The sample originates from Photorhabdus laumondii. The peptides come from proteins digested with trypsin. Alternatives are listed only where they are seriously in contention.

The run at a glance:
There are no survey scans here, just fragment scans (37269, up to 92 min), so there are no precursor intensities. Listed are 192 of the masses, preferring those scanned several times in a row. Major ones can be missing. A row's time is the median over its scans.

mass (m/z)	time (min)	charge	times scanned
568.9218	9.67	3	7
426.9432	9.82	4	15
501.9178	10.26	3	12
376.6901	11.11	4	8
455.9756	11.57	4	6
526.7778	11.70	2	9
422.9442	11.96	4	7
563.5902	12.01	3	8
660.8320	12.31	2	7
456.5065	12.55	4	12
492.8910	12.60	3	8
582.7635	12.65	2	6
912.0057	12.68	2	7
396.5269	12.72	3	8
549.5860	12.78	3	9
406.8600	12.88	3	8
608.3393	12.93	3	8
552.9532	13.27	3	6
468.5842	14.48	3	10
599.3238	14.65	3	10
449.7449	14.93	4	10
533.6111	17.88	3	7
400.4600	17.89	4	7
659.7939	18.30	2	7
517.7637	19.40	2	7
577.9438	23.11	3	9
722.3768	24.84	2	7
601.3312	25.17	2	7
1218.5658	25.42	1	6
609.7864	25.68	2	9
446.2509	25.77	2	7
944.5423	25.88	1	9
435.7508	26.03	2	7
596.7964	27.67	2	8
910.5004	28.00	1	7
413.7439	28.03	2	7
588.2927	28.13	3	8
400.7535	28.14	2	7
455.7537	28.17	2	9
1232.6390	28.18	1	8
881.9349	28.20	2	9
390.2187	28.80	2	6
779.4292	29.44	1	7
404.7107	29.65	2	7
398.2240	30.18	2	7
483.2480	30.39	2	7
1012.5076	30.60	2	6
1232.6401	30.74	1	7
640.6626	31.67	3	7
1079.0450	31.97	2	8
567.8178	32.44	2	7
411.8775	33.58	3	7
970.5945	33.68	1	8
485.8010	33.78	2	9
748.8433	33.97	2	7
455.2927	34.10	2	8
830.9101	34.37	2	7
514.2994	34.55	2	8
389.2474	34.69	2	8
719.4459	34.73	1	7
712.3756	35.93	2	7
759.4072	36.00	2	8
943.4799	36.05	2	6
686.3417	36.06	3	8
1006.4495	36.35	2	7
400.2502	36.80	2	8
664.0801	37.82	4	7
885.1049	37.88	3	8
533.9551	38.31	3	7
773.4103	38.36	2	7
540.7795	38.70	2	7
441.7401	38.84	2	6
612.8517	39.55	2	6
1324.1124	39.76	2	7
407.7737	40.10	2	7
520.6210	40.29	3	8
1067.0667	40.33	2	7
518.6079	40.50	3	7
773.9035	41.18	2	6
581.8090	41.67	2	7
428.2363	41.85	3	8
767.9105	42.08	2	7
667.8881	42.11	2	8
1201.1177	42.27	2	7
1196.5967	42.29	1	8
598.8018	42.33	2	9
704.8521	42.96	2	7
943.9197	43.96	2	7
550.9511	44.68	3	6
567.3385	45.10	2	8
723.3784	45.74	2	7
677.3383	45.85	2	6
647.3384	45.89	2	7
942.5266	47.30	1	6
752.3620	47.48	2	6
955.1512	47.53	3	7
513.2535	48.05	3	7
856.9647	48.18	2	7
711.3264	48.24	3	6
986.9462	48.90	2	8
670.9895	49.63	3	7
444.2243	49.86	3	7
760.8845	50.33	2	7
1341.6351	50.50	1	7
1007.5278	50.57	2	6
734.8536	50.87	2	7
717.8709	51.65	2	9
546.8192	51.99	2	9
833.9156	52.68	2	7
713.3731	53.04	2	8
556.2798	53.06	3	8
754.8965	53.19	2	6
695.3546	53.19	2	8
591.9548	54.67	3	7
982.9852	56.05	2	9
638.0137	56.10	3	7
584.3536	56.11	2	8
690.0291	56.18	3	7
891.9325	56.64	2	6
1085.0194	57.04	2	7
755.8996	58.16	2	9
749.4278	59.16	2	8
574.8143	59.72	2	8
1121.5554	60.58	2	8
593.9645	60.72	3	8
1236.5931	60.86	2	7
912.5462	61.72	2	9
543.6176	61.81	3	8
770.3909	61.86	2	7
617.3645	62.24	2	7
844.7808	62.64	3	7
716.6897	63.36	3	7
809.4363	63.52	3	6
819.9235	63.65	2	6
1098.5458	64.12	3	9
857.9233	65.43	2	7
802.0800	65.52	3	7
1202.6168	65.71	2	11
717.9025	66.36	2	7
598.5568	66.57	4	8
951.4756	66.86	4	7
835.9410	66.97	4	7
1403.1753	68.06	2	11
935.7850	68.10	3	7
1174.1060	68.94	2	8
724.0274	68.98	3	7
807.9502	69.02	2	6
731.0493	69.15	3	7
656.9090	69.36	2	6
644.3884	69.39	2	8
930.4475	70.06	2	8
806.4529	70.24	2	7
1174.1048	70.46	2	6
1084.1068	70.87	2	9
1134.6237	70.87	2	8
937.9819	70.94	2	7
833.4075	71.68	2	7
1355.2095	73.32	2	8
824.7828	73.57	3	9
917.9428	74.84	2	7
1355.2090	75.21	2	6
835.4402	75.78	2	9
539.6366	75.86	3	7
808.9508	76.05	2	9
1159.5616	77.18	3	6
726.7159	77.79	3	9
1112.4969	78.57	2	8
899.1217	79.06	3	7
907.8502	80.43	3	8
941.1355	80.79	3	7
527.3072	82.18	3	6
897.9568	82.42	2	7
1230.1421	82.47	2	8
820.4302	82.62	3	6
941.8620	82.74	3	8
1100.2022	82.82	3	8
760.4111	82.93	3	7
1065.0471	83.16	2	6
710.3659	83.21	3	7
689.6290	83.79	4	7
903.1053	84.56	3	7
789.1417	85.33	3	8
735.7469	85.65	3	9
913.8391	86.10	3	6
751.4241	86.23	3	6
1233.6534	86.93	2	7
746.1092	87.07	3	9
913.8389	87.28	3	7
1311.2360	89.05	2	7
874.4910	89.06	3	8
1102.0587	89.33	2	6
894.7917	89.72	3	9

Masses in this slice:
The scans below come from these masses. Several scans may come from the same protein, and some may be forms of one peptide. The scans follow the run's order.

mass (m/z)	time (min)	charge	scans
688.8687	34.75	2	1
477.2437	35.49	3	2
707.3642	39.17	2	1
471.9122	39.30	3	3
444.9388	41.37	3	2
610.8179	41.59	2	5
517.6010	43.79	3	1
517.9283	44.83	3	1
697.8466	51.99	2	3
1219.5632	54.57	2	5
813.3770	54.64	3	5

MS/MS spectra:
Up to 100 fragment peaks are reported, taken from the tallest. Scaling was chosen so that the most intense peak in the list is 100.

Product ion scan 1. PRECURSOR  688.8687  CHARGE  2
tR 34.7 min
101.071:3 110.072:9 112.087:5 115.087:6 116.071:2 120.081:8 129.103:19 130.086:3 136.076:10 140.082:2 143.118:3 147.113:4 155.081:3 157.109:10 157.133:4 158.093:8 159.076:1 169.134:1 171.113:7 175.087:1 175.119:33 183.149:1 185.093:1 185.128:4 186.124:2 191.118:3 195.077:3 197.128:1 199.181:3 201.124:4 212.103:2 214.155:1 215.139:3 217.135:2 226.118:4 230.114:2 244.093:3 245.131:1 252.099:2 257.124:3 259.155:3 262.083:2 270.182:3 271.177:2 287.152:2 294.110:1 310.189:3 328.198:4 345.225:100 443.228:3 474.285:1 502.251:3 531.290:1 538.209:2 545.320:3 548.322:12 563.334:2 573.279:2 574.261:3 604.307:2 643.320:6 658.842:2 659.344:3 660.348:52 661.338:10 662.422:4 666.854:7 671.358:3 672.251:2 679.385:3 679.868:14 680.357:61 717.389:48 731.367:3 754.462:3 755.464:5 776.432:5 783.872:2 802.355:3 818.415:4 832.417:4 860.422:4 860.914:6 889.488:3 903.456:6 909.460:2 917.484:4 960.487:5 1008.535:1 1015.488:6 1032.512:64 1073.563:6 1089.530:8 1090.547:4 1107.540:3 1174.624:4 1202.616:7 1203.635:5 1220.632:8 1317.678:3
Top hit: RFGIADGTVDGLR [90%]; RFGIADTGVDGLR [10%]
Explained peaks, taking the likeliest candidate:
112.087 → immonium R-17
120.081 → immonium F
143.118 → int. GI-28
157.109 → y1-18
157.133 → int. IA-28
158.093 → y1-17
159.076 → int. GT
171.113 → int. GI
175.119 → y1
185.128 → int. IA
201.124 → int. TV
244.093 → int. ADG
271.177 → y2-17
287.152 → b2-17
328.198 → y3-17
345.225 → y3
443.228 → y4-17
474.285 → b4
545.320 → b5
643.320 → b6-17
660.348 → b6
679.868 → precursor-18^2+
680.357 → precursor-17^2+
818.415 → b8
832.417 → y8
889.488 → a9
903.456 → y9
917.484 → b9
1015.488 → b10-17
1032.512 → b10
1073.563 → y11
1089.530 → b11
1090.547 → b11 M+1
1174.624 → a12
1202.616 → b12
1203.635 → b12 M+1
1220.632 → y12

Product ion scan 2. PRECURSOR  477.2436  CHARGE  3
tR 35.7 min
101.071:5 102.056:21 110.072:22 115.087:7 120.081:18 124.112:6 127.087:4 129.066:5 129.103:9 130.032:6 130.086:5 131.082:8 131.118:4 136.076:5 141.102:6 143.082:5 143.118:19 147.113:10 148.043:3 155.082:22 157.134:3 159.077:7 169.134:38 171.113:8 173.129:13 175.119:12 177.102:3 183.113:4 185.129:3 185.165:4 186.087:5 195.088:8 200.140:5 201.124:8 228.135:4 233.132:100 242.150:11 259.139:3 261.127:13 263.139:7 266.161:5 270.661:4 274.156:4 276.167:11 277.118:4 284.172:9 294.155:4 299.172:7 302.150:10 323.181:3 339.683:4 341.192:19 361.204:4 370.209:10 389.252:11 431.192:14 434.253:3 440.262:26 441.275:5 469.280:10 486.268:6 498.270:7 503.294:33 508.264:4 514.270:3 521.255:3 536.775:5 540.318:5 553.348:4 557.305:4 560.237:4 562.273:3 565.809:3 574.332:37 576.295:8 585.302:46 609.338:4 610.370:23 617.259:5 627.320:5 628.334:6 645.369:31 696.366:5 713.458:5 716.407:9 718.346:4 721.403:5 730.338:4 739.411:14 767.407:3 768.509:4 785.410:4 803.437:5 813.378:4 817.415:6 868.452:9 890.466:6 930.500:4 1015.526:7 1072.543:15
Top hit: M[+15.9949]IPGFEEGIVGHK [99%]
Explained peaks:
102.056 → immonium E
110.072 → immonium H
120.081 → immonium F
129.103 → y1-18
130.086 → y1-17
147.113 → y1
233.132 → a2
261.127 → b2
266.161 → y2-18
284.172 → y2
294.155 → int. VGH
302.150 → int. PGF
323.181 → y3-18
341.192 → y3
361.204 → y7-18^2+
370.209 → y7^2+
431.192 → int. PGFE
440.262 → y4
498.270 → b5-64
508.264 → y9^2+
536.775 → y10^2+
553.348 → y5
560.237 → int. PGFEE
562.273 → b5
576.295 → y11-18^2+
585.302 → y11^2+
610.370 → y6
617.259 → int. PGFEEG
627.320 → b6-64
721.403 → y7-18
739.411 → y7
813.378 → b8-64
868.452 → y8
1015.526 → y9
1072.543 → y10
Looks chimeric with: AGLQVASSAAANLTR/3 at m/z 477.26, with b2 129.066, y1 175.119, b3 242.150, y2 276.167, y3 389.252, b5 469.280, y4 503.294, b6 540.318, y5 574.332, y6 645.369, y7 716.407, b9 785.410, y8 803.437, y9 890.466

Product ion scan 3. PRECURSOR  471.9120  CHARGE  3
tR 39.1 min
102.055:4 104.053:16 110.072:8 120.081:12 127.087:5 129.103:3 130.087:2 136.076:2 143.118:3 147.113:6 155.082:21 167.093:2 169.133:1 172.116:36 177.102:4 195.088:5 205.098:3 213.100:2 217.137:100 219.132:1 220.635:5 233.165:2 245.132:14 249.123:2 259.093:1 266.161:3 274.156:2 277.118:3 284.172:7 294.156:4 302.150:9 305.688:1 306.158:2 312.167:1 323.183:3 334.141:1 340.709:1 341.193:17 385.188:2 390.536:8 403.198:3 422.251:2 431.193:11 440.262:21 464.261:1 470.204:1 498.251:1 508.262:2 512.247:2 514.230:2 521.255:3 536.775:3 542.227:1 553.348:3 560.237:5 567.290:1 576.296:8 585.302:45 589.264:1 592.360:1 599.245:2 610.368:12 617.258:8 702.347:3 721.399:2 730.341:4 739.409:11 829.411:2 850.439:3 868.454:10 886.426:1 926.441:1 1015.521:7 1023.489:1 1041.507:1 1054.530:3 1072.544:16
Compared with scan 2, the neutral mass is about 15.99 Da lighter. Shared peaks include scan 2's y6, y7, y8, y9, y9^2+, y10, y10^2+ and y11^2+. Moved by the same mass: scan 2's b2 to 245.132.
Top hit: MIPGFEEGIVGHK [99%]
Explained peaks:
102.055 → immonium E
104.053 → immonium M
110.072 → immonium H
120.081 → immonium F
127.087 → int. PG-28
129.103 → y1-18
130.087 → y1-17
147.113 → y1
155.082 → int. PG
167.093 → int. GH-28
177.102 → int. GF-28
195.088 → int. GH
205.098 → int. GF
217.137 → a2
220.635 → y4^2+
245.132 → b2
249.123 → int. FE-28
259.093 → int. EE
266.161 → y2-18
277.118 → int. FE
284.172 → y2
294.156 → int. VGH
302.150 → int. PGF
305.688 → y6^2+
323.183 → y3-18
334.141 → int. GFE
341.193 → y3
390.536 → y11^3+
422.251 → y4-18
431.193 → int. PGFE
440.262 → y4
508.262 → y9^2+
536.775 → y10^2+
553.348 → y5
560.237 → int. PGFEE
576.296 → y11-18^2+
585.302 → y11^2+
610.368 → y6
617.258 → int. PGFEEG
721.399 → y7-18
739.409 → y7
850.439 → y8-18
868.454 → y8
1015.521 → y9
1054.530 → y10-18
1072.544 → y10

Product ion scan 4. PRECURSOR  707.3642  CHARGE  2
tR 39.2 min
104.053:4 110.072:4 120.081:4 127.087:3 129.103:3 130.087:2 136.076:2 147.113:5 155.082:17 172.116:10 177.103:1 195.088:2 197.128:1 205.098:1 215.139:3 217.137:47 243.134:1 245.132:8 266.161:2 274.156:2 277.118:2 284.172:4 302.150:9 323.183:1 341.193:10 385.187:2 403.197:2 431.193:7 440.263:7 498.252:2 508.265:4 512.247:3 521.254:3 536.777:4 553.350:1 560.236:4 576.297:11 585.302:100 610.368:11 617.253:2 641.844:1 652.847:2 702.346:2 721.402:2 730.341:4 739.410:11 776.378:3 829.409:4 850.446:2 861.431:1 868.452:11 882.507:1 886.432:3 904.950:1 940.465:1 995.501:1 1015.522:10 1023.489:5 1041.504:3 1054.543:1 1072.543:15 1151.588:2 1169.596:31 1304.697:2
The same neutral mass as scan 3, in a different charge state and at about the same time. Shared peaks include that scan's y6, y7, y8, y9, y9^2+, y10, y10^2+ and y11^2+.
Top hit: MIPGFEEGIVGHK [99%]
Explained peaks:
104.053 → immonium M
110.072 → immonium H
120.081 → immonium F
127.087 → int. PG-28
129.103 → y1-18
130.087 → y1-17
147.113 → y1
155.082 → int. PG
177.103 → int. GF-28
195.088 → int. GH
205.098 → int. GF
217.137 → a2
245.132 → b2
266.161 → y2-18
277.118 → int. FE
284.172 → y2
302.150 → int. PGF
323.183 → y3-18
341.193 → y3
431.193 → int. PGFE
440.263 → y4
508.265 → y9^2+
536.777 → y10^2+
553.350 → y5
560.236 → int. PGFEE
576.297 → y11-18^2+
585.302 → y11^2+
610.368 → y6
617.253 → int. PGFEEG
641.844 → y12^2+
721.402 → y7-18
739.410 → y7
850.446 → y8-18
868.452 → y8
1015.522 → y9
1072.543 → y10
1151.588 → y11-18
1169.596 → y11

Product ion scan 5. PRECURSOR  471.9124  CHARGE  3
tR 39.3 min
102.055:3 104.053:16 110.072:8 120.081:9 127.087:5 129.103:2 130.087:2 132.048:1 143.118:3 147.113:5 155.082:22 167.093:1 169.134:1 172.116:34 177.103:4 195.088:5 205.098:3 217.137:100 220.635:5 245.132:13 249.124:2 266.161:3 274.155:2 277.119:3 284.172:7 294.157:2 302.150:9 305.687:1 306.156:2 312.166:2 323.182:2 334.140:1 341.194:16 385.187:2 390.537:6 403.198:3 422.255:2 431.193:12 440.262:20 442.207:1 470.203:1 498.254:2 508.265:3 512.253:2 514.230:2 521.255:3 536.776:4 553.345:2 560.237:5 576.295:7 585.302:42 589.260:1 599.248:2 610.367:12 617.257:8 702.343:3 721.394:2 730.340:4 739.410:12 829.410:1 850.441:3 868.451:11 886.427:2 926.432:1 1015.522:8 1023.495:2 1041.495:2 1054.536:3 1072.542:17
Same precursor as scan 3 and at about the same time. Recurring here: that scan's y7, y8, y9, y9^2+, y10, y10^2+, y11^2+ and y11^3+.
Top hit: MIPGFEEGIVGHK [99%]
Explained peaks:
102.055 → immonium E
104.053 → immonium M
110.072 → immonium H
120.081 → immonium F
127.087 → int. PG-28
129.103 → y1-18
130.087 → y1-17
147.113 → y1
155.082 → int. PG
167.093 → int. GH-28
177.103 → int. GF-28
195.088 → int. GH
205.098 → int. GF
217.137 → a2
220.635 → y4^2+
245.132 → b2
249.124 → int. FE-28
266.161 → y2-18
277.119 → int. FE
284.172 → y2
294.157 → int. VGH
302.150 → int. PGF
305.687 → y6^2+
323.182 → y3-18
334.140 → int. GFE
341.194 → y3
390.537 → y11^3+
422.255 → y4-18
431.193 → int. PGFE
440.262 → y4
508.265 → y9^2+
536.776 → y10^2+
553.345 → y5
560.237 → int. PGFEE
576.295 → y11-18^2+
585.302 → y11^2+
610.367 → y6
617.257 → int. PGFEEG
721.394 → y7-18
739.410 → y7
850.441 → y8-18
868.451 → y8
1015.522 → y9
1054.536 → y10-18
1072.542 → y10

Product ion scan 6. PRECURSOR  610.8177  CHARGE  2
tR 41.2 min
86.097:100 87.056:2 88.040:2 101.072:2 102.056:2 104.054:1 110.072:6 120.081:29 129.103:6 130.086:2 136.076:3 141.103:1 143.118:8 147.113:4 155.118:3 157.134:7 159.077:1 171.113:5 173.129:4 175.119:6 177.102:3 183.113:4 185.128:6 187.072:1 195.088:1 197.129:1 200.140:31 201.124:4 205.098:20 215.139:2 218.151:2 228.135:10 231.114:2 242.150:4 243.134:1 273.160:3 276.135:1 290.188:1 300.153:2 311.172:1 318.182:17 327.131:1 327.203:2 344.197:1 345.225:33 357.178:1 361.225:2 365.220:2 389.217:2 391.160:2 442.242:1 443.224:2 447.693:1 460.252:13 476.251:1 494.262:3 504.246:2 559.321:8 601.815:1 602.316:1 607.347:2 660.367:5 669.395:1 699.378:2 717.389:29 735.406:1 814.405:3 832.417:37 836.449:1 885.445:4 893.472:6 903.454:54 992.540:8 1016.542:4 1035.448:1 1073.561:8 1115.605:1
Compared with scan 1, this peptide measures about 156.10 Da lighter. Shared peaks include that scan's y1, y3, y8, y9 and y11. Shifted by that mass: scan 1's b4 to 318.182 (b3 here), b5 to 389.217 (b4 here), b6 to 504.246 (b5 here).
Top hit: FGIADGTVDGLR [99%]
Explained peaks:
86.097 → immonium L/I
88.040 → immonium D
120.081 → immonium F
143.118 → int. GI-28
157.134 → int. IA-28
159.077 → int. GT
171.113 → int. GI
173.129 → int. TV-28
175.119 → y1
177.102 → a2
183.113 → int. TV-18
185.128 → int. IA
187.072 → int. AD
201.124 → int. TV
205.098 → b2
242.150 → int. GIA
290.188 → a3
300.153 → int. IAD
318.182 → b3
345.225 → y3
357.178 → int. GIAD
361.225 → a4
389.217 → b4
442.242 → y4-18
443.224 → y4-17
460.252 → y4
476.251 → a5
504.246 → b5
559.321 → y5
601.815 → precursor-18^2+
602.316 → precursor-18^2+ M+1
660.367 → y6
699.378 → y7-18
717.389 → y7
814.405 → y8-18
832.417 → y8
885.445 → y9-18
903.454 → y9
1016.542 → y10
1073.561 → y11

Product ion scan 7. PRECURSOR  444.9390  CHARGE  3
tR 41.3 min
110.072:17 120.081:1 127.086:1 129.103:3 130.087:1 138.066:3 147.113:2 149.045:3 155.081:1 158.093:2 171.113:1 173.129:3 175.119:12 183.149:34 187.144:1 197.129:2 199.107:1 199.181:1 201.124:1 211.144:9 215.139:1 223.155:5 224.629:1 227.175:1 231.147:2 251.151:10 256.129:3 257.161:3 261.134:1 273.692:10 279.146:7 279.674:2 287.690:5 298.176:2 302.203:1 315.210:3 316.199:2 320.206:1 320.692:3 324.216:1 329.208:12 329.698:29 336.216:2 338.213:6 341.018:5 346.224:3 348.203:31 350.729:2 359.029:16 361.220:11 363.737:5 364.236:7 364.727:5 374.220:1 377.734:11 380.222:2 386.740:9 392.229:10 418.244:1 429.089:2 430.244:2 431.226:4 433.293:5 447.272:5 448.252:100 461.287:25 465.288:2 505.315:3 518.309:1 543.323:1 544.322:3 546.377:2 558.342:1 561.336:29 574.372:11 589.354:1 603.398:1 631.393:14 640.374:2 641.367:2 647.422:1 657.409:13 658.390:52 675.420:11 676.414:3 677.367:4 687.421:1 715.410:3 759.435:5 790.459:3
Top hit: PIHILTPISSVR [90%]
Explained peaks:
110.072 → immonium H
158.093 → y1-17
171.113 → int. TP-28
173.129 → int. IS-28
175.119 → y1
183.149 → a2
187.144 → int. LT-28
197.129 → int. LT-18
199.107 → int. TP
199.181 → int. IL-28
201.124 → int. IS
211.144 → b2
215.139 → int. LT
223.155 → int. IH-28
224.629 → y4^2+
227.175 → int. IL
231.147 → b4^2+
251.151 → int. IH
257.161 → y2-17
287.690 → b5^2+
298.176 → int. PIS
320.206 → a3
320.692 → y6-18^2+
329.208 → b6-18^2+
329.698 → y6^2+
338.213 → b6^2+
348.203 → b3
361.220 → y3
364.236 → int. IHI
377.734 → b7-18^2+
380.222 → y7^2+
386.740 → b7^2+
430.244 → y4-18
431.226 → y4-17
433.293 → a4
448.252 → y4
461.287 → b4
465.288 → int. HILT
543.323 → y5-18
546.377 → a5
561.336 → y5
574.372 → b5
640.374 → y6-18
641.367 → y6-17
647.422 → a6
657.409 → b6-18
658.390 → y6
675.420 → b6
676.414 → b6 M+1
759.435 → y7

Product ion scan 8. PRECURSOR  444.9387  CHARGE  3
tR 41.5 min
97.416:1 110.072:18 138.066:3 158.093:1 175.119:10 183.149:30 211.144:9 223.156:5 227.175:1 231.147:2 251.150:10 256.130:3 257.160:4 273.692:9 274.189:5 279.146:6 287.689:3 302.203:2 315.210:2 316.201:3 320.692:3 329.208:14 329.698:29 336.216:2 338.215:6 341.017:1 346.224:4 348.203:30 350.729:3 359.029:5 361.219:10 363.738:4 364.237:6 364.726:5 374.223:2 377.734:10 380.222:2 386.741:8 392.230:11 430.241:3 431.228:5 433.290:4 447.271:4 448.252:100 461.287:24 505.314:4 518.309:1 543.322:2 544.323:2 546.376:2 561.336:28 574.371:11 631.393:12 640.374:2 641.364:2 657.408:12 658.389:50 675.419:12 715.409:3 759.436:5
The same precursor as scan 7 and at about the same time. Recurring here: scan 7's y1, y3, y4, y5, y6, y6^2+, y7 and y7^2+.
Top hit: PIHILTPISSVR [90%]
Explained peaks:
110.072 → immonium H
158.093 → y1-17
175.119 → y1
183.149 → a2
211.144 → b2
223.156 → int. IH-28
227.175 → int. IL
231.147 → b4^2+
251.150 → int. IH
257.160 → y2-17
274.189 → y2
287.689 → b5^2+
320.692 → y6-18^2+
329.208 → b6-18^2+
329.698 → y6^2+
338.215 → b6^2+
348.203 → b3
361.219 → y3
364.237 → int. IHI
377.734 → b7-18^2+
380.222 → y7^2+
386.741 → b7^2+
430.241 → y4-18
431.228 → y4-17
433.290 → a4
448.252 → y4
461.287 → b4
543.322 → y5-18
546.376 → a5
561.336 → y5
574.371 → b5
640.374 → y6-18
641.364 → y6-17
657.408 → b6-18
658.389 → y6
675.419 → b6
759.436 → y7

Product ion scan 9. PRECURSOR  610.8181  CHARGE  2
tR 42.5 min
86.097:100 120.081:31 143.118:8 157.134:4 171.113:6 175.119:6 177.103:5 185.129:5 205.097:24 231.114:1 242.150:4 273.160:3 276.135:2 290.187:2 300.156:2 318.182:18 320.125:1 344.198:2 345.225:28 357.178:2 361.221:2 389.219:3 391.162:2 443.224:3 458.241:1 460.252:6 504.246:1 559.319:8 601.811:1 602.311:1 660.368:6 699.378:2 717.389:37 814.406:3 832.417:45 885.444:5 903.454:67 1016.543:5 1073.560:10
Same precursor as scan 6. Shared peaks include scan 6's y4, y5, y6, y7, y8, y9, y10 and y11.
Top hit: FGIADGTVDGLR [99%]
Explained peaks:
86.097 → immonium L/I
120.081 → immonium F
143.118 → int. GI-28
157.134 → int. IA-28
171.113 → int. GI
175.119 → y1
177.103 → a2
185.129 → int. IA
205.097 → b2
242.150 → int. GIA
290.187 → a3
300.156 → int. IAD
318.182 → b3
345.225 → y3
357.178 → int. GIAD
361.221 → a4
389.219 → b4
443.224 → y4-17
460.252 → y4
504.246 → b5
559.319 → y5
601.811 → precursor-18^2+
602.311 → precursor-18^2+ M+1
660.368 → y6
699.378 → y7-18
717.389 → y7
814.406 → y8-18
832.417 → y8
885.444 → y9-18
903.454 → y9
1016.543 → y10
1073.560 → y11

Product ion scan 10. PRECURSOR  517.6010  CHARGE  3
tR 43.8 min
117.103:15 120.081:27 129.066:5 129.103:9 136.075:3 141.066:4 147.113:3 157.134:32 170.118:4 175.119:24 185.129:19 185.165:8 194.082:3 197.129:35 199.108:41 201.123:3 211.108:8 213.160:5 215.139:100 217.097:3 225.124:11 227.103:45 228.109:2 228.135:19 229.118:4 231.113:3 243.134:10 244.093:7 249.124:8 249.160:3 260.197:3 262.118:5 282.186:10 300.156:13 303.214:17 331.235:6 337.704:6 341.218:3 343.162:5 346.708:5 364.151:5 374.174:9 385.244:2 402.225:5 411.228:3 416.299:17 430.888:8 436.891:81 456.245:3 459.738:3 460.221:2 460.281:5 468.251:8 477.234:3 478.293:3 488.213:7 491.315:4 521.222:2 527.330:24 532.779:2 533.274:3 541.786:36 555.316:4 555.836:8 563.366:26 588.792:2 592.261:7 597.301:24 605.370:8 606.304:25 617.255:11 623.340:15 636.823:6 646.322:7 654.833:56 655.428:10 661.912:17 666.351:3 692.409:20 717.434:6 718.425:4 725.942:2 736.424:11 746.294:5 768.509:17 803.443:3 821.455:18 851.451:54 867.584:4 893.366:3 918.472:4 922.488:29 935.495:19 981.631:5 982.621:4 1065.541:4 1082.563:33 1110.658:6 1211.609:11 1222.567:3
Top hit: ELPEFNEEFIKR [99%]
Explained peaks:
120.081 → immonium F
175.119 → y1
199.108 → int. PE-28
215.139 → a2
225.124 → b2-18
227.103 → int. PE
228.109 → int. PE M+1
243.134 → b2
244.093 → int. NE
262.118 → int. FN
282.186 → y4^2+
303.214 → y2
337.704 → y5-18^2+
346.708 → y5^2+
374.174 → int. PEF
402.225 → y6-18^2+
411.228 → y6^2+
416.299 → y3
436.891 → y10^3+
459.738 → y7-17^2+
468.251 → y7^2+
488.213 → int. PEFN
532.779 → y8-18^2+
533.274 → y8-17^2+
541.786 → y8^2+
563.366 → y4
597.301 → y9-18^2+
606.304 → y9^2+
617.255 → int. PEFNE
646.322 → y10-17^2+
654.833 → y10^2+
692.409 → y5
746.294 → int. PEFNEE
803.443 → y6-18
821.455 → y6
918.472 → y7-17
935.495 → y7
1065.541 → y8-17
1082.563 → y8
1211.609 → y9

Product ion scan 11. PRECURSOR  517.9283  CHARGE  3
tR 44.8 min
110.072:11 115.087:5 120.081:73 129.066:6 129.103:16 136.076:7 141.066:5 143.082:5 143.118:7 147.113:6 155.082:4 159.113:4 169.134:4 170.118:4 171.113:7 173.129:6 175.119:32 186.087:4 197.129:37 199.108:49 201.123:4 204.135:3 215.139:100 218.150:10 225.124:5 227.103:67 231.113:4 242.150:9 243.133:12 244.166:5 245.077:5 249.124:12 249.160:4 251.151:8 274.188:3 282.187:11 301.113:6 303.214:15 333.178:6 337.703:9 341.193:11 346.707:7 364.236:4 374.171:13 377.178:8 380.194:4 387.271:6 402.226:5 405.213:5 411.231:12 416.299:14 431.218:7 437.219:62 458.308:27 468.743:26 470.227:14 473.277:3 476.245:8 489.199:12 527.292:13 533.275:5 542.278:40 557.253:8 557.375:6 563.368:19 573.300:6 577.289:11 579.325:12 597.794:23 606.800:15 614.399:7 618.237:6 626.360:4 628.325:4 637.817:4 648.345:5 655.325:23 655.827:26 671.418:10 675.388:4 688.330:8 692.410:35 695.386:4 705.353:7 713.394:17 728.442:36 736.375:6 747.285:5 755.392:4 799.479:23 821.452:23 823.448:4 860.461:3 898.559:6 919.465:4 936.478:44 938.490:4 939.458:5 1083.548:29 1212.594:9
Compared with scan 10, the neutral mass is about 0.98 Da heavier. Shared peaks include that scan's y2, y3, y4, y4^2+, y5, y5^2+, y6 and y6^2+. Moved by the same mass, divided by the ion's charge: that scan's y7 to 936.478, y7^2+ to 468.743, y8 to 1083.548, y8^2+ to 542.278, y9 to 1212.594.
Top hit: ELPEFN[+0.9840]EEFIKR [99%]
Explained peaks:
120.081 → immonium F
175.119 → y1
199.108 → int. PE-28
215.139 → a2
225.124 → b2-18
227.103 → int. PE
243.133 → b2
245.077 → int. N[+0.9840]E
282.187 → y4^2+
303.214 → y2
337.703 → y5-18^2+
346.707 → y5^2+
374.171 → int. PEF
402.226 → y6-18^2+
411.231 → y6^2+
416.299 → y3
437.219 → y10^3+
468.743 → y7^2+
489.199 → int. PEFN[+0.9840]
533.275 → y8-18^2+
542.278 → y8^2+
563.368 → y4
597.794 → y9-18^2+
606.800 → y9^2+
618.237 → int. PEFN[+0.9840]E
655.325 → y10^2+
655.827 → y10^2+ M+1
675.388 → y5-17
692.410 → y5
747.285 → int. PEFN[+0.9840]EE
821.452 → y6
936.478 → y7
1083.548 → y8
1212.594 → y9

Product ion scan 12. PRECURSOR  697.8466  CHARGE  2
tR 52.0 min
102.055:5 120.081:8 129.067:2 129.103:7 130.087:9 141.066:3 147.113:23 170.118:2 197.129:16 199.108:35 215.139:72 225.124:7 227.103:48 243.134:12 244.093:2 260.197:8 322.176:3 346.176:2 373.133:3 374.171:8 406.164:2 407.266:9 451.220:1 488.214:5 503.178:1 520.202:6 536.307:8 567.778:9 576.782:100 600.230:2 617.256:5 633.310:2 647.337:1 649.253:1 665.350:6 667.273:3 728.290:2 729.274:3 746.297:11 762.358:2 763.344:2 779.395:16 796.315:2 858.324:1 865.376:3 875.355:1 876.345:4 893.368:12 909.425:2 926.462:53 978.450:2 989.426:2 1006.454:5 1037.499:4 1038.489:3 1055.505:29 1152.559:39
Relative to scan 10, this peptide measures about 156.10 Da lighter. Recurring here: that scan's b2. Shifted by that mass: scan 10's y2 to 147.113 (y1 here), y3 to 260.197 (y2 here), y4 to 407.266 (y3 here), y5 to 536.307 (y4 here), y6 to 665.350 (y5 here).
Top hit: ELPEFNEEFIK [99%]
Explained peaks:
102.055 → a1
120.081 → immonium F
129.103 → y1-18
130.087 → y1-17
147.113 → y1
199.108 → int. PE-28
215.139 → a2
225.124 → b2-18
227.103 → int. PE
243.134 → b2
244.093 → int. NE
260.197 → y2
322.176 → b3-18
373.133 → int. NEE
374.171 → int. PEF
406.164 → int. EEF
407.266 → y3
451.220 → b4-18
488.214 → int. PEFN
520.202 → int. EFNE
536.307 → y4
567.778 → y9-18^2+
576.782 → y9^2+
617.256 → int. PEFNE
647.337 → y5-18
665.350 → y5
746.297 → int. PEFNEE
779.395 → y6
926.462 → y7
1037.499 → y8-18
1038.489 → y8-18 M+1
1055.505 → y8
1152.559 → y9

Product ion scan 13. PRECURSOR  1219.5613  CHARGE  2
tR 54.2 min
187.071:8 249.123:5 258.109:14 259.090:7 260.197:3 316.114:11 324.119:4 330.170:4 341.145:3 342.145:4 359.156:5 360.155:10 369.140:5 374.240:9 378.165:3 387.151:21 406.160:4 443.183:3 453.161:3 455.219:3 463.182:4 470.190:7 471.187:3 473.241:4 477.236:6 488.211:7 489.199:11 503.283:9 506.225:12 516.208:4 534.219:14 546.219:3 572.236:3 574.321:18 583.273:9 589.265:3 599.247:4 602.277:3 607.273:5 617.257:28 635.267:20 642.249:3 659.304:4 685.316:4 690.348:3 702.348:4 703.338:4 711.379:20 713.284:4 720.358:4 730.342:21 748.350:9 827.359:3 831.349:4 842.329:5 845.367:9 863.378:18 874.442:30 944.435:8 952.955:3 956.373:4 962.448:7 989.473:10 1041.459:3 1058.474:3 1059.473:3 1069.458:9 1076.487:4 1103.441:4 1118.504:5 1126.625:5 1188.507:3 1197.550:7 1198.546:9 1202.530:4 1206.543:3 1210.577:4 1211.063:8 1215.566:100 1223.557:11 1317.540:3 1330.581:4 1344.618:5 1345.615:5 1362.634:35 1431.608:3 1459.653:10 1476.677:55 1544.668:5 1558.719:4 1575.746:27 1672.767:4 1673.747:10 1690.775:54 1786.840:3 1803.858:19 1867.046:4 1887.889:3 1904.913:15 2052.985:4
Top hit: AGEEFTIDVNFPEDYHAENLK [99%]
Explained peaks:
187.071 → int. GE
249.123 → int. FT
258.109 → b3
259.090 → int. EE
260.197 → y2
316.114 → int. GEE
330.170 → int. TID
359.156 → a4
360.155 → int. EFT-18
369.140 → b4-18
374.240 → y3
378.165 → int. EFT
387.151 → b4
406.160 → int. EEF
463.182 → int. GEEF
477.236 → int. FTID
488.211 → int. NFPE
489.199 → int. FPED
503.283 → y4
506.225 → a5
516.208 → b5-18
534.219 → b5
574.321 → y5
607.273 → a6
617.257 → b6-18
635.267 → b6
642.249 → int. PEDYH
711.379 → y6
713.284 → int. PEDYHA
720.358 → a7
730.342 → b7-18
748.350 → b7
845.367 → b8-18
863.378 → b8
874.442 → y7
944.435 → b9-18
952.955 → y16^2+
962.448 → b9
989.473 → y8
1058.474 → b10-18
1059.473 → b10-17
1076.487 → b10
1118.504 → y9
1197.550 → y10-18
1198.546 → y10-17
1206.543 → b11-17
1215.566 → y10
1223.557 → b11
1344.618 → y11-18
1345.615 → y11-17
1362.634 → y11
1459.653 → y12-17
1476.677 → y12
1558.719 → y13-17
1575.746 → y13
1672.767 → y14-18
1673.747 → y14-17
1690.775 → y14
1786.840 → y15-17
1803.858 → y15
1887.889 → y16-17
1904.913 → y16

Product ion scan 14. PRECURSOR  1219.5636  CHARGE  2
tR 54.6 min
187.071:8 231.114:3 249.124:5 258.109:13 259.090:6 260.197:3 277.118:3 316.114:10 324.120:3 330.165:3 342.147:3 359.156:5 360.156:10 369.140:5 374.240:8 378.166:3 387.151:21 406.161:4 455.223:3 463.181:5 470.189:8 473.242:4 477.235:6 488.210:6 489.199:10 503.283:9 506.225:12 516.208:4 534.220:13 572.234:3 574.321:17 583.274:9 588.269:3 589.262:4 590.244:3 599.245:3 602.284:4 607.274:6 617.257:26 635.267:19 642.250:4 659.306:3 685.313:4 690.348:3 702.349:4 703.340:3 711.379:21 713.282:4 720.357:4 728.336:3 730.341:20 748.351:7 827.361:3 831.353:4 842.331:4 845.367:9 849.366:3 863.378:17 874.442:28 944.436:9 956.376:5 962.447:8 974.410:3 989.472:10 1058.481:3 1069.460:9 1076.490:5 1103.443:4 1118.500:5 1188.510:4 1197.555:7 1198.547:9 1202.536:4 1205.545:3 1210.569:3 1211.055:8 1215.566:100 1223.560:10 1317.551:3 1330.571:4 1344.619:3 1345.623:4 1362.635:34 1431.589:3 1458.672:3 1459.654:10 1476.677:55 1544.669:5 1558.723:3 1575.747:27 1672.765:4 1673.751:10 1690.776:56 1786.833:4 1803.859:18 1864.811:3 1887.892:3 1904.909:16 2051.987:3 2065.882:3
The same precursor as scan 13 and at about the same time. Recurring here: that scan's y8, y10, y11, y12, y13, y14, y15 and y16.
Top hit: AGEEFTIDVNFPEDYHAENLK [99%]
Explained peaks:
187.071 → int. GE
231.114 → int. FT-18
249.124 → int. FT
258.109 → b3
259.090 → int. EE
260.197 → y2
277.118 → int. EF
316.114 → int. GEE
330.165 → int. TID
359.156 → a4
360.156 → int. EFT-18
369.140 → b4-18
374.240 → y3
378.166 → int. EFT
387.151 → b4
406.161 → int. EEF
463.181 → int. GEEF
477.235 → int. FTID
488.210 → int. NFPE
489.199 → int. FPED
503.283 → y4
506.225 → a5
516.208 → b5-18
534.220 → b5
574.321 → y5
607.274 → a6
617.257 → b6-18
635.267 → b6
642.250 → int. PEDYH
711.379 → y6
713.282 → int. PEDYHA
720.357 → a7
730.341 → b7-18
748.351 → b7
845.367 → b8-18
863.378 → b8
874.442 → y7
944.436 → b9-18
962.447 → b9
989.472 → y8
1058.481 → b10-18
1076.490 → b10
1197.555 → y10-18
1198.547 → y10-17
1205.545 → b11-18
1211.055 → precursor-17^2+
1215.566 → y10
1223.560 → b11
1344.619 → y11-18
1345.623 → y11-18 M+1
1362.635 → y11
1458.672 → y12-18
1459.654 → y12-17
1476.677 → y12
1558.723 → y13-17
1575.747 → y13
1672.765 → y14-18
1673.751 → y14-17
1690.776 → y14
1786.833 → y15-17
1803.859 → y15
1864.811 → b16
1887.892 → y16-17
1904.909 → y16
2051.987 → y17

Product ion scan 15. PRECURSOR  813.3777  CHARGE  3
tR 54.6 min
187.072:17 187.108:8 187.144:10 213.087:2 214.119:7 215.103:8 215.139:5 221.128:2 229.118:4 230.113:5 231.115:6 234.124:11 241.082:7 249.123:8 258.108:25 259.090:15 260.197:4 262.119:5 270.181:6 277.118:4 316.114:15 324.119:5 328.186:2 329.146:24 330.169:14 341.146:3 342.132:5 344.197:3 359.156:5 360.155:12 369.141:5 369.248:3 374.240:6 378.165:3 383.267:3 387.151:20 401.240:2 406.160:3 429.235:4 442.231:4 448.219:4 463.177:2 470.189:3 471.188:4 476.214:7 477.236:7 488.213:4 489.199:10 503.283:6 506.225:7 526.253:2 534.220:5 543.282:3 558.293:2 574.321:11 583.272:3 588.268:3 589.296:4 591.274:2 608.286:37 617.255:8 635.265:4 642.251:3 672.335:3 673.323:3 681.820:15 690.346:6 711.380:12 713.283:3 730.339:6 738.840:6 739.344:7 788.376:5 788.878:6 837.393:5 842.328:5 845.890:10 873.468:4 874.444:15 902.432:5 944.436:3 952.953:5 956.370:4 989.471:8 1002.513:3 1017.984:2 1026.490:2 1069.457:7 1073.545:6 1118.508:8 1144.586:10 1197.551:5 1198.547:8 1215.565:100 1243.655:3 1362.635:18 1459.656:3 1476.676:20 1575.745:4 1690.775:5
The same neutral mass as scan 14, at another charge and at about the same time. Shared peaks include scan 14's y6, y7, y8, y10, y11, y12, y13 and y14.
Top hit: AGEEFTIDVNFPEDYHAENLK [99%]
Explained peaks:
187.072 → int. GE
187.108 → int. DV-28
187.144 → int. TI-28
214.119 → int. VN
215.103 → int. DV
215.139 → int. TI
221.128 → int. FT-28
229.118 → int. ID
230.113 → a3
231.115 → int. FT-18
234.124 → int. NF-28
241.082 → int. EE-18
249.123 → int. FT
258.108 → b3
259.090 → int. EE
260.197 → y2
262.119 → int. NF
277.118 → int. EF
316.114 → int. GEE
324.119 → int. PED-18
328.186 → int. IDV
329.146 → int. DVN
330.169 → int. TID
342.132 → int. PED
359.156 → a4
360.155 → int. EFT-18
369.141 → b4-18
374.240 → y3
378.165 → int. EFT
387.151 → b4
406.160 → int. EEF
429.235 → int. TIDV
442.231 → int. IDVN
463.177 → int. GEEF
476.214 → int. DVNF
477.236 → int. FTID
488.213 → int. NFPE
489.199 → int. FPED
503.283 → y4
506.225 → a5
534.220 → b5
574.321 → y5
608.286 → y10^2+
617.255 → b6-18
635.265 → b6
642.251 → int. PEDYH
681.820 → y11^2+
711.380 → y6
713.283 → int. PEDYHA
730.339 → b7-18
738.840 → y12^2+
739.344 → y12^2+ M+1
788.376 → y13^2+
788.878 → y13^2+ M+1
845.890 → y14^2+
874.444 → y7
902.432 → y15^2+
944.436 → b9-18
952.953 → y16^2+
989.471 → y8
1017.984 → y17-17^2+
1026.490 → y17^2+
1118.508 → y9
1197.551 → y10-18
1198.547 → y10-17
1215.565 → y10
1362.635 → y11
1459.656 → y12-17
1476.676 → y12
1575.745 → y13
1690.775 → y14
Looks chimeric with: IGVLVAAEGANEELIK/2 at m/z 813.46, with b3 270.181, b4 383.267, y8 873.468, y9 1002.513, y10 1073.545, y11 1144.586, y12 1243.655

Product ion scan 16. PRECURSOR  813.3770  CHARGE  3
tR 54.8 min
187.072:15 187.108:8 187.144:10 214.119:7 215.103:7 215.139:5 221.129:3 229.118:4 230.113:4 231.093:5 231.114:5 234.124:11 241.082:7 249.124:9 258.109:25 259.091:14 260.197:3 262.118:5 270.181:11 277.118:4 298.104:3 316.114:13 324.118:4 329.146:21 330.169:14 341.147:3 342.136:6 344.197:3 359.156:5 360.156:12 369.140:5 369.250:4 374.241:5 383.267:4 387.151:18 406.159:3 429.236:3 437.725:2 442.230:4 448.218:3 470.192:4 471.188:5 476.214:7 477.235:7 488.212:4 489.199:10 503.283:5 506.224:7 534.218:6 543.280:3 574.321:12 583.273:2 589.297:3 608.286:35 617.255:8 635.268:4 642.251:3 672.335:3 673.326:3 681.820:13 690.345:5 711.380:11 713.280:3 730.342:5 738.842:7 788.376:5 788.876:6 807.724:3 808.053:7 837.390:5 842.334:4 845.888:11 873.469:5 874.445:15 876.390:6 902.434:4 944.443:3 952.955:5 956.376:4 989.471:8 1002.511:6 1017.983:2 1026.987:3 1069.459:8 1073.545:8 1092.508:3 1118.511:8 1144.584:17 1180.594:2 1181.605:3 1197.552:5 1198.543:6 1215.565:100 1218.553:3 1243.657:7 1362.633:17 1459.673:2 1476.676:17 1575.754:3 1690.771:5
The same neutral mass as scan 13, at another charge. Recurring here: scan 13's y8, y9, y10, y11, y12, y13, y14 and y16^2+.
Top hit: AGEEFTIDVNFPEDYHAENLK [99%]
Explained peaks:
187.072 → int. GE
187.108 → int. DV-28
187.144 → int. TI-28
214.119 → int. VN
215.103 → int. DV
215.139 → int. TI
221.129 → int. FT-28
229.118 → int. ID
230.113 → a3
231.093 → int. EE-28
231.114 → int. FT-18
234.124 → int. NF-28
241.082 → int. EE-18
249.124 → int. FT
258.109 → b3
259.091 → int. EE
260.197 → y2
262.118 → int. NF
277.118 → int. EF
298.104 → int. GEE-18
316.114 → int. GEE
324.118 → int. PED-18
329.146 → int. DVN
330.169 → int. TID
342.136 → int. PED
359.156 → a4
369.140 → b4-18
374.241 → y3
387.151 → b4
406.159 → int. EEF
429.236 → int. TIDV
437.725 → y7^2+
442.230 → int. IDVN
476.214 → int. DVNF
477.235 → int. FTID
488.212 → int. NFPE
489.199 → int. FPED
503.283 → y4
506.224 → a5
534.218 → b5
574.321 → y5
608.286 → y10^2+
617.255 → b6-18
635.268 → b6
642.251 → int. PEDYH
681.820 → y11^2+
711.380 → y6
713.280 → int. PEDYHA
730.342 → b7-18
738.842 → y12^2+
788.376 → y13^2+
788.876 → y13^2+ M+1
845.888 → y14^2+
874.445 → y7
902.434 → y15^2+
944.443 → b9-18
952.955 → y16^2+
989.471 → y8
1017.983 → y17-17^2+
1118.511 → y9
1197.552 → y10-18
1198.543 → y10-17
1215.565 → y10
1362.633 → y11
1476.676 → y12
1575.754 → y13
1690.771 → y14

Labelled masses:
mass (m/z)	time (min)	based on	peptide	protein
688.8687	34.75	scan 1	RFGIADGTVDGLR	tig
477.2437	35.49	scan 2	M[+15.9949]IPGFEEGIVGHK	tig
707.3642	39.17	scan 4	MIPGFEEGIVGHK	tig
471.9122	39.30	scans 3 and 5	MIPGFEEGIVGHK	tig
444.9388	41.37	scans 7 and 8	PIHILTPISSVR	NADP-dependent malic enzyme (A0A6L9JEY3)
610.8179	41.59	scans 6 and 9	FGIADGTVDGLR	tig
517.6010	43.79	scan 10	ELPEFNEEFIKR	tig
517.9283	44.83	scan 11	ELPEFN[+0.9840]EEFIKR	tig
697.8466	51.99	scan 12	ELPEFNEEFIK	tig
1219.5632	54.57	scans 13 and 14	AGEEFTIDVNFPEDYHAENLK	tig
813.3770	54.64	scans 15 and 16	AGEEFTIDVNFPEDYHAENLK	tig

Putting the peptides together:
- Scans 1, 2, 3, 4, 5, 6, 9, 10, 11, 12, 13, 14, 15 and 16: 6 peptides of Trigger factor (tig, Q7N0L2). These scans cover residues 194-227 and 244-267 of its 434 residues.